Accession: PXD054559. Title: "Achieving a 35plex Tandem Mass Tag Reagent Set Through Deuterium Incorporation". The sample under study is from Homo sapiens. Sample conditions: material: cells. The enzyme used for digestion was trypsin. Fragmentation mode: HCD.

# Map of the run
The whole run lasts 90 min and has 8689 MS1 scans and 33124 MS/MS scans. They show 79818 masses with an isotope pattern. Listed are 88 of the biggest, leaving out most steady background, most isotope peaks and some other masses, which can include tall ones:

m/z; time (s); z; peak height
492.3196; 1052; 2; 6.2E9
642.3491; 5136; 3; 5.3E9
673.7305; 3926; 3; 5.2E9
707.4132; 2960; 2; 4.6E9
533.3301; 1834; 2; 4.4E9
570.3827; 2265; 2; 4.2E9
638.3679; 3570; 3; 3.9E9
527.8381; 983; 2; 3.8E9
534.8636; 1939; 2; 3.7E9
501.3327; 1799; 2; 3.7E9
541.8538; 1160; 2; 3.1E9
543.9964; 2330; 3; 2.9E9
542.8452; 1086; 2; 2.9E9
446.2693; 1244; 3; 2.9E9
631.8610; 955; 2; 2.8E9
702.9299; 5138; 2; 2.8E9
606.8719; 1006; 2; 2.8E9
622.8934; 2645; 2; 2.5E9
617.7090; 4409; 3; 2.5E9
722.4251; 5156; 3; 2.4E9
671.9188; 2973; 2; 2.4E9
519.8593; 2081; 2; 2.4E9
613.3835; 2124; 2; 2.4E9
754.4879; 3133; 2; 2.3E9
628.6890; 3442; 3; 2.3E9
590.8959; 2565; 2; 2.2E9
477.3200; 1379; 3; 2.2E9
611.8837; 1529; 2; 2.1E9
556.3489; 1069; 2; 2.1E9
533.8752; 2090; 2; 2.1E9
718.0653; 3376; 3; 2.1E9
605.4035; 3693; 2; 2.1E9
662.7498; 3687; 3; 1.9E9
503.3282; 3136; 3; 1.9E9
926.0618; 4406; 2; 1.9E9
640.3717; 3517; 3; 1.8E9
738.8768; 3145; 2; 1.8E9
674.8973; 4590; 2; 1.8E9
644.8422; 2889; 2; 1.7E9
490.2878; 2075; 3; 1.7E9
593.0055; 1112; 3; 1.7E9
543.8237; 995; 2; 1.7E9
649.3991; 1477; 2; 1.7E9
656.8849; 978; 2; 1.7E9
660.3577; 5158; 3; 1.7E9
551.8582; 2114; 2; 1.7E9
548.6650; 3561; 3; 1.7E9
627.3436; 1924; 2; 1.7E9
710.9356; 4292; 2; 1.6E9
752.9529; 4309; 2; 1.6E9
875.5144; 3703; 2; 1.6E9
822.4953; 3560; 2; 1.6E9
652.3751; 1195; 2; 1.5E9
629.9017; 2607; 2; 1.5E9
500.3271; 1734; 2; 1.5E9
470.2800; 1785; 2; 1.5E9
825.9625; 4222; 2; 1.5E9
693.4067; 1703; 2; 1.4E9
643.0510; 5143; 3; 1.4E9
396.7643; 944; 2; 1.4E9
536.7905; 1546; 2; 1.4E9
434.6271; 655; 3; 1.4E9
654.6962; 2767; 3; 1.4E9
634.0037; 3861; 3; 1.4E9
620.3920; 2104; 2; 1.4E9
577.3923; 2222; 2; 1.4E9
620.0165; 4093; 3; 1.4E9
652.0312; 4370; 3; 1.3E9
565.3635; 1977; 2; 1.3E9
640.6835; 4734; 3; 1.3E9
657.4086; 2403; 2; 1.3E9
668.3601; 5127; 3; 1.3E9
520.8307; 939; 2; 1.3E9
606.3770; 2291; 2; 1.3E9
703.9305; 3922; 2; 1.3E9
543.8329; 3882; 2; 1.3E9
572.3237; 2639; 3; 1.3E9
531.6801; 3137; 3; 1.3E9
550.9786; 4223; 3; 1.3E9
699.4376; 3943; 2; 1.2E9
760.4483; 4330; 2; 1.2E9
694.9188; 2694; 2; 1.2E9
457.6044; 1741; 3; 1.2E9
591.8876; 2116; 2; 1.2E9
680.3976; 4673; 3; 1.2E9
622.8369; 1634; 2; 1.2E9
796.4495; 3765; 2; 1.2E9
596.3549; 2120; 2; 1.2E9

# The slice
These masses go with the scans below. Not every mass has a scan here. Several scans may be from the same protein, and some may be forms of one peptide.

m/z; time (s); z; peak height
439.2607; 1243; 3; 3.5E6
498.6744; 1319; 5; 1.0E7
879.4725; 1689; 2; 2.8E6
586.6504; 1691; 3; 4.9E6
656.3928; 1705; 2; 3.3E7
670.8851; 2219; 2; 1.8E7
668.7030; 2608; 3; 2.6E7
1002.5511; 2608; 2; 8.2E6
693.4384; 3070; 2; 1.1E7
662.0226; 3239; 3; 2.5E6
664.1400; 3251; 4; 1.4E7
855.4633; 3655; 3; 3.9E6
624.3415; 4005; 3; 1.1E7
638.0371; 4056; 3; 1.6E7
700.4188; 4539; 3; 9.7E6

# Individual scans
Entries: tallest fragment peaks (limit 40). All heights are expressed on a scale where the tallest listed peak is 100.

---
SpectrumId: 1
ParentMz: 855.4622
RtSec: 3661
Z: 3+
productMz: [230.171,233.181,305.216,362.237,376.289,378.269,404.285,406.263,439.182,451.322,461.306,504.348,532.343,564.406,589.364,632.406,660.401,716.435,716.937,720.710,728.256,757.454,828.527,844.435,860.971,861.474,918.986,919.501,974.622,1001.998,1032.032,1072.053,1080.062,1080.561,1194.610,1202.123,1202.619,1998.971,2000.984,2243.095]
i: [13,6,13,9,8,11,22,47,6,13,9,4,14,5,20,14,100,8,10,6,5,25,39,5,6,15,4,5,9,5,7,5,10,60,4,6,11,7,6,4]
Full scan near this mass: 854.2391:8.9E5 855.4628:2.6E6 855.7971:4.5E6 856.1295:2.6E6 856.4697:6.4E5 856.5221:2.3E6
First choice: [TMTpro]-TPPEDC[Carbamidomethyl]EGPFRPAEILK[TMTpro] - 90%
Protein: Nuclear pore complex protein Nup153 (NUP153, P49790)
Ions assigned: 305.216: whole tag; 378.269: a1; 406.263: b1; 439.182: PPED internal; 451.322: y1; 564.406: y2; 716.435: y10²⁺; 716.937: y10²⁺ 13C; 728.256: PPEDC[Carbamidomethyl]E internal; 844.435: b5; 860.971: y12²⁺; 974.622: y6; 1080.062: y16²⁺; 2000.984: b15

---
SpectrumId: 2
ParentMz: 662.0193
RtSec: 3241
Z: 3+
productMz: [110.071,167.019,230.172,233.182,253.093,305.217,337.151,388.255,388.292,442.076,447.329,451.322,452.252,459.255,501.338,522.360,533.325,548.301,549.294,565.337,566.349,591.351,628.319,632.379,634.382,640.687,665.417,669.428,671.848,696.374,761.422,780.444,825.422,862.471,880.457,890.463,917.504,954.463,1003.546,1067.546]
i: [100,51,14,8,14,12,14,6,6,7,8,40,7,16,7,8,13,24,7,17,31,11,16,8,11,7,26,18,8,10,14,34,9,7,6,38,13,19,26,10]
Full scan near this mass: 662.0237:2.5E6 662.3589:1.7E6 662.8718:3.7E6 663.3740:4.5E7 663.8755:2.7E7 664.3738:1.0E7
First choice: [TMTpro]-M[Oxidation]IMEELHDVDK[TMTpro] - 99%
Protein: Vacuolar protein sorting-associated protein 41 homolog (VPS41, P49754)
Ions assigned: 110.071: Imm-H; 253.093: HD internal; 305.217: whole tag; 451.322: y1; 452.252: b1; 459.255: y5²⁺; 501.338: b2-CH4SO; 565.337: b2; 566.349: y2; 632.379: b3-CH4SO; 640.687: prec-CH4SO³⁺; 665.417: y3; 696.374: b3; 761.422: b4-CH4SO; 780.444: y4; 825.422: b4; 890.463: b5-CH4SO; 917.504: y5; 954.463: b5; 1003.546: b6-CH4SO; 1067.546: b6

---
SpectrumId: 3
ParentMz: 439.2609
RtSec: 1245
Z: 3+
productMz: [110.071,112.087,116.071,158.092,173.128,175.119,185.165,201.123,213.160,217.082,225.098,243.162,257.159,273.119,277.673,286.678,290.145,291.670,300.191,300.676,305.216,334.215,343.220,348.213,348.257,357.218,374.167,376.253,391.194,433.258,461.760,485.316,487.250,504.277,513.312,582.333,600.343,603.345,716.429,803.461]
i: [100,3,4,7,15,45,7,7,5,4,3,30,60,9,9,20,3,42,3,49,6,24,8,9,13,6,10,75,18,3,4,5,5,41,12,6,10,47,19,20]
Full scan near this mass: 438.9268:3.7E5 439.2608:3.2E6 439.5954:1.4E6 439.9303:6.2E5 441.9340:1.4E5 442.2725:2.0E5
First choice: [TMTpro]-AHSLVLTDR - 99%
Protein: RCC1-like G exchanging factor-like protein (RCC1L, Q96I51)
Ions assigned: 110.071: Imm-H; 112.087: Imm-R-NH3; 158.092: y1-NH3; 173.128: SL-CO internal; 175.119: y1; 185.165: LV-CO internal; 201.123: SL internal; 213.160: LV internal; 217.082: TD internal; 225.098: HS internal; 257.159: b2²⁺; 273.119: y2-NH3; 290.145: y2; 291.670: b3-H2O²⁺; 300.191: SLV internal; 300.676: b3²⁺; 305.216: whole tag; 348.213: b4-H2O²⁺; 348.257: a1; 357.218: b4²⁺; 374.167: y3-NH3; 376.253: b1; 391.194: y3; 433.258: prec-H2O³⁺; 461.760: y8-H2O²⁺; 485.316: a2; 487.250: y4-NH3; 504.277: y4; 513.312: b2; 582.333: b3-H2O; 600.343: b3; 603.345: y5; 716.429: y6; 803.461: y7

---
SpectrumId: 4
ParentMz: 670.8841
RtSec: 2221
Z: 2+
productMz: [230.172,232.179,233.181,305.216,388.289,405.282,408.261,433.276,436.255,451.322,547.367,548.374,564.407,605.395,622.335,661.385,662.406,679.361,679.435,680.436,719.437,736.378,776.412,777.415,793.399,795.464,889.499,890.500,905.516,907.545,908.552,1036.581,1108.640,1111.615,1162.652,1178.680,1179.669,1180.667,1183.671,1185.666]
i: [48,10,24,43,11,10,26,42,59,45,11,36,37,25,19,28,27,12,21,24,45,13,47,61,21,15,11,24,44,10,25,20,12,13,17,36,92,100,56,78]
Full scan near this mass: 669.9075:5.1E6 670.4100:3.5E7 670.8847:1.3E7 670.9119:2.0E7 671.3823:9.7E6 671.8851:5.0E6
First choice: [TMTpro]-MWGGGPK[TMTpro] - 99%
Protein: DNA-directed RNA polymerase III subunit RPC2 (POLR3B, Q9NW08)
Ions assigned: 305.216: whole tag; 408.261: a1; 436.255: b1; 451.322: y1; 548.374: y2; 605.395: y3; 622.335: b2; 679.361: b3; 719.437: y5; 736.378: b4; 793.399: b5; 905.516: y6

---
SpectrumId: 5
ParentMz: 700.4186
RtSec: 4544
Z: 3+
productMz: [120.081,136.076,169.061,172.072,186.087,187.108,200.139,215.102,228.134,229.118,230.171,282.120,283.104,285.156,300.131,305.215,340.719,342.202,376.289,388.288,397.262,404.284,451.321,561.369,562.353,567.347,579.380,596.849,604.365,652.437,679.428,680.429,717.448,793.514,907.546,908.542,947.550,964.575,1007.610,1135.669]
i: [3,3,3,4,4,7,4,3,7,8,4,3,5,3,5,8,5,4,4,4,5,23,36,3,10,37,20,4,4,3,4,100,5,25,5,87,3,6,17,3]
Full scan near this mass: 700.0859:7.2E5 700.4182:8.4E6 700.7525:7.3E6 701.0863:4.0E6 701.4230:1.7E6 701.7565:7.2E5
First choice: [TMTpro]-VYLLDVQGNITQK[TMTpro] - 99%
Protein: Vacuolar protein sorting-associated protein 41 homolog (VPS41, P49754)
Ions assigned: 136.076: Imm-Y; 172.072: GN internal; 186.087: QG internal; 187.108: DV-CO internal; 200.139: VQ-CO internal; 215.102: DV internal; 228.134: VQ internal; 229.118: LD internal; 285.156: VQG internal; 300.131: QGN internal; 305.215: whole tag; 340.719: y3²⁺; 342.202: LLD internal; 376.289: a1; 397.262: y4²⁺; 404.284: b1; 451.321: y1; 561.369: y2-H2O; 562.353: y2-NH3; 567.347: b2; 579.380: y2; 652.437: a3; 680.429: b3; 793.514: b4; 907.546: y5; 908.542: b5; 947.550: y6-NH3; 964.575: y6; 1007.610: b6; 1135.669: b7

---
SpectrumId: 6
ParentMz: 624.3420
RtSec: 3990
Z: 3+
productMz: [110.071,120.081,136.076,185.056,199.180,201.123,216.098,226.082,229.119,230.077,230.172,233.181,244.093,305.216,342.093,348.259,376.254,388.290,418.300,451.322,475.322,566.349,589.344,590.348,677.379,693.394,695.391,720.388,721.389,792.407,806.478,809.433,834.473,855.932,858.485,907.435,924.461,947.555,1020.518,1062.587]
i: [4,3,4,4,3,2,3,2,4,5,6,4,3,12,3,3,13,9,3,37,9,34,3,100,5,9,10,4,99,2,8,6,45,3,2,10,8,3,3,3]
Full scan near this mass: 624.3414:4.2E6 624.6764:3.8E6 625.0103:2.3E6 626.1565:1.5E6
First choice: [TMTpro]-AVDMLLDNEDK[TMTpro] - 99%
Protein: Vacuolar protein sorting-associated protein 41 homolog (VPS41, P49754)
Ions assigned: 201.123: LD-CO internal; 216.098: NE-CO internal; 226.082: NE-H2O internal; 229.119: LD internal; 230.077: DN internal; 244.093: NE internal; 305.216: whole tag; 348.259: a1; 376.254: b1; 451.322: y1; 475.322: b2; 566.349: y2; 590.348: b3; 677.379: y3-H2O; 693.394: a4; 695.391: y3; 721.389: b4; 792.407: y4-NH3; 806.478: a5; 809.433: y4; 834.473: b5; 907.435: y5-NH3; 924.461: y5; 947.555: b6; 1020.518: y6-NH3; 1062.587: b7

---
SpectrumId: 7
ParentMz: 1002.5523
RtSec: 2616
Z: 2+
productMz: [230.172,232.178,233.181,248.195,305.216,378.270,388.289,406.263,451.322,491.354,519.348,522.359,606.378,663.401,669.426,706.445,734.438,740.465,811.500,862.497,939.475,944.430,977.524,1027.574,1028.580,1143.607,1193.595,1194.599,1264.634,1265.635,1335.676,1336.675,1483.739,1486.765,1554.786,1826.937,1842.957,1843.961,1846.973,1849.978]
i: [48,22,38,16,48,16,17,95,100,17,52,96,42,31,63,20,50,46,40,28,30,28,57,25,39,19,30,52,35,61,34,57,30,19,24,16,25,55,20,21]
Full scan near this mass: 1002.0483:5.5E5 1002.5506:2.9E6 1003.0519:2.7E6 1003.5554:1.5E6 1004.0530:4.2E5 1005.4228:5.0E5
First choice: [TMTpro]-TLSGAQDSEAAFAK[TMTpro] - 99%
Protein: Telomeric repeat-binding factor 2 (TERF2, Q15554)
Ions assigned: 305.216: whole tag; 378.270: a1; 406.263: b1; 451.322: y1; 491.354: a2; 519.348: b2; 522.359: y2; 606.378: b3; 663.401: b4; 669.426: y3; 706.445: a5; 734.438: b5; 740.465: y4; 811.500: y5; 862.497: b6; 977.524: b7; 1027.574: y7; 1193.595: b9; 1264.634: b10; 1335.676: b11

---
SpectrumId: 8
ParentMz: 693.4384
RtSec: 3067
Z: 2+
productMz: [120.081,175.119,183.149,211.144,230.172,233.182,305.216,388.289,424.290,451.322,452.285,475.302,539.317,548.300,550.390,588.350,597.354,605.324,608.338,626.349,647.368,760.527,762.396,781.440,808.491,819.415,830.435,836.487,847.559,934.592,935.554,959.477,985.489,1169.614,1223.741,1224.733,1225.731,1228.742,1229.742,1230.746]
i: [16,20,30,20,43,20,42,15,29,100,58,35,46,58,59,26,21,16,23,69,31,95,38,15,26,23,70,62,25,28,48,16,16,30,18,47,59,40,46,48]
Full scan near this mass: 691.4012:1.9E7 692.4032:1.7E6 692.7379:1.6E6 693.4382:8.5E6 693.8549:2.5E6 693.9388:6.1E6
First choice: [TMTpro]-FSSPIVK[TMTpro] - 99%
Protein: Nuclear pore complex protein Nup153 (NUP153, P49790)
Ions assigned: 120.081: Imm-F; 183.149: PI-CO internal; 211.144: PI internal; 305.216: whole tag; 451.322: y1; 452.285: b1; 539.317: b2; 550.390: y2; 608.338: b3-H2O; 626.349: b3; 760.527: y4; 808.491: a5; 836.487: b5; 847.559: y5; 934.592: y6; 935.554: b6

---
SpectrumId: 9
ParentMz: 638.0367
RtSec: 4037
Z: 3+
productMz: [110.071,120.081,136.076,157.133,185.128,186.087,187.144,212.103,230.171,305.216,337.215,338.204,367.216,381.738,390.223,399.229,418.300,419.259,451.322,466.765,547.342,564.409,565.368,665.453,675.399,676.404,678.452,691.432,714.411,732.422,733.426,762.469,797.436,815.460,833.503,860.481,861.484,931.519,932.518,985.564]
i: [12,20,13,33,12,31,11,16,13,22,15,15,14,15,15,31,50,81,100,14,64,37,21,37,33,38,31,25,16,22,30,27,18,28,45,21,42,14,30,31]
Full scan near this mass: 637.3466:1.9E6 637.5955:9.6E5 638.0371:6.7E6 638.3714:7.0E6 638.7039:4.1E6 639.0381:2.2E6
First choice: [TMTpro]-NPPTTIGMMTLK[TMTpro] - 99%
Protein: Telomeric repeat-binding factor 2 (TERF2, Q15554)
Ions assigned: 305.216: whole tag; 419.259: b1; 451.322: y1; 564.409: y2; 665.453: y3; 714.411: b4; 815.460: b5; 985.564: b7

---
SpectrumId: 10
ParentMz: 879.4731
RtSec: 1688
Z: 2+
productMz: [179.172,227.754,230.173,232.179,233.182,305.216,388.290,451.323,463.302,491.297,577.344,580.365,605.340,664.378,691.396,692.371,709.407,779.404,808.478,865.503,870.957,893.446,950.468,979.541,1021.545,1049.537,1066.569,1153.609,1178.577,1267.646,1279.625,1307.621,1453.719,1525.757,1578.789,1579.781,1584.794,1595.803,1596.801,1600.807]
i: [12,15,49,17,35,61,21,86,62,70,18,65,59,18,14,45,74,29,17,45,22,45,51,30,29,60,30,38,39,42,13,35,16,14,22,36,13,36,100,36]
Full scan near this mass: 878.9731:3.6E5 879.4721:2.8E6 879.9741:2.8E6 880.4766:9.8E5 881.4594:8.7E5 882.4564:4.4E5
First choice: [TMTpro]-WNSSNGVEEK[TMTpro] - 99%
Protein: Telomeric repeat-binding factor 2 (TERF2, Q15554)
Ions assigned: 305.216: whole tag; 451.323: y1; 463.302: a1; 491.297: b1; 577.344: a2; 580.365: y2; 605.340: b2; 664.378: a3; 691.396: y3-H2O; 692.371: b3; 709.407: y3; 779.404: b4; 808.478: y4; 865.503: y5; 870.957: prec-NH3²⁺; 893.446: b5; 950.468: b6; 979.541: y6; 1021.545: a7; 1049.537: b7; 1066.569: y7; 1153.609: y8; 1178.577: b8; 1267.646: y9; 1279.625: a9; 1307.621: b9

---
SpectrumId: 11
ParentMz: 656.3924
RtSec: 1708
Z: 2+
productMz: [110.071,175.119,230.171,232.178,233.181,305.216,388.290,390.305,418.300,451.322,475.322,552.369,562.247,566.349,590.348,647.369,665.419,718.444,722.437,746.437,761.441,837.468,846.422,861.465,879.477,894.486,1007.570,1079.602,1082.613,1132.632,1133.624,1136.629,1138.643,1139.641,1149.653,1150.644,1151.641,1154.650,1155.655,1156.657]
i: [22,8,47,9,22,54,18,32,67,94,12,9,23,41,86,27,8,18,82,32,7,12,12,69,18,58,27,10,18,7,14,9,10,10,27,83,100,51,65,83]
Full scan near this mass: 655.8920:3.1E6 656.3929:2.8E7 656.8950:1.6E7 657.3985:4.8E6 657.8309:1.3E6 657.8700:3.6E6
First choice: [TMTpro]-LGDGVDK[TMTpro] - 99%
Protein: Cytochrome c oxidase assembly factor 7 (COA7, Q96BR5)
Ions assigned: 305.216: whole tag; 390.305: a1; 418.300: b1; 451.322: y1; 475.322: b2; 566.349: y2; 590.348: b3; 647.369: b4; 665.419: y3; 718.444: a5; 722.437: y4; 746.437: b5; 837.468: y5; 861.465: b6; 894.486: y6

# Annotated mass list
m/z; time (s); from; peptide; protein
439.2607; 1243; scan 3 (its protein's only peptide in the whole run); [TMTpro]-AHSLVLTDR; RCC1L (rests on one peptide)
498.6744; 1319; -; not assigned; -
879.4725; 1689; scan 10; [TMTpro]-WNSSNGVEEK[TMTpro]; TERF2
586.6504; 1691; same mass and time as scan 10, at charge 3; [TMTpro]-WNSSNGVEEK[TMTpro]; TERF2
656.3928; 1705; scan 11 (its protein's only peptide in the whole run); [TMTpro]-LGDGVDK[TMTpro]; COA7 (rests on one peptide)
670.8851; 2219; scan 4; [TMTpro]-MWGGGPK[TMTpro]; POLR3B
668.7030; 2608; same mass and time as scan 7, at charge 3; [TMTpro]-TLSGAQDSEAAFAK[TMTpro]; TERF2
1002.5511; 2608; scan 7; [TMTpro]-TLSGAQDSEAAFAK[TMTpro]; TERF2
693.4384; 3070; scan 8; [TMTpro]-FSSPIVK[TMTpro]; NUP153
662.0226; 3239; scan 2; [TMTpro]-M[Oxidation]IMEELHDVDK[TMTpro]; VPS41
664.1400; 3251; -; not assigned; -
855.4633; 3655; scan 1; [TMTpro]-TPPEDC[Carbamidomethyl]EGPFRPAEILK[TMTpro]; NUP153
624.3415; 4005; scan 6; [TMTpro]-AVDMLLDNEDK[TMTpro]; VPS41
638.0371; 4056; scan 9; [TMTpro]-NPPTTIGMMTLK[TMTpro]; TERF2
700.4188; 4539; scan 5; [TMTpro]-VYLLDVQGNITQK[TMTpro]; VPS41

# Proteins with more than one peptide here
- Scans 1 and 8: 2 peptides of Nuclear pore complex protein Nup153 (NUP153, P49790). These scans cover residues 527-533 and 588-604 of its 1475 residues.
- Scans 2, 5 and 6: 3 peptides of Vacuolar protein sorting-associated protein 41 homolog (VPS41, P49754). These scans cover residues 67-79, 567-577 and 672-682 of its 854 residues.
- Scans 7, 9 and 10: 3 peptides of Telomeric repeat-binding factor 2 (TERF2, Q15554). These scans cover residues 320-331, 336-349 and 453-462 of its 542 residues.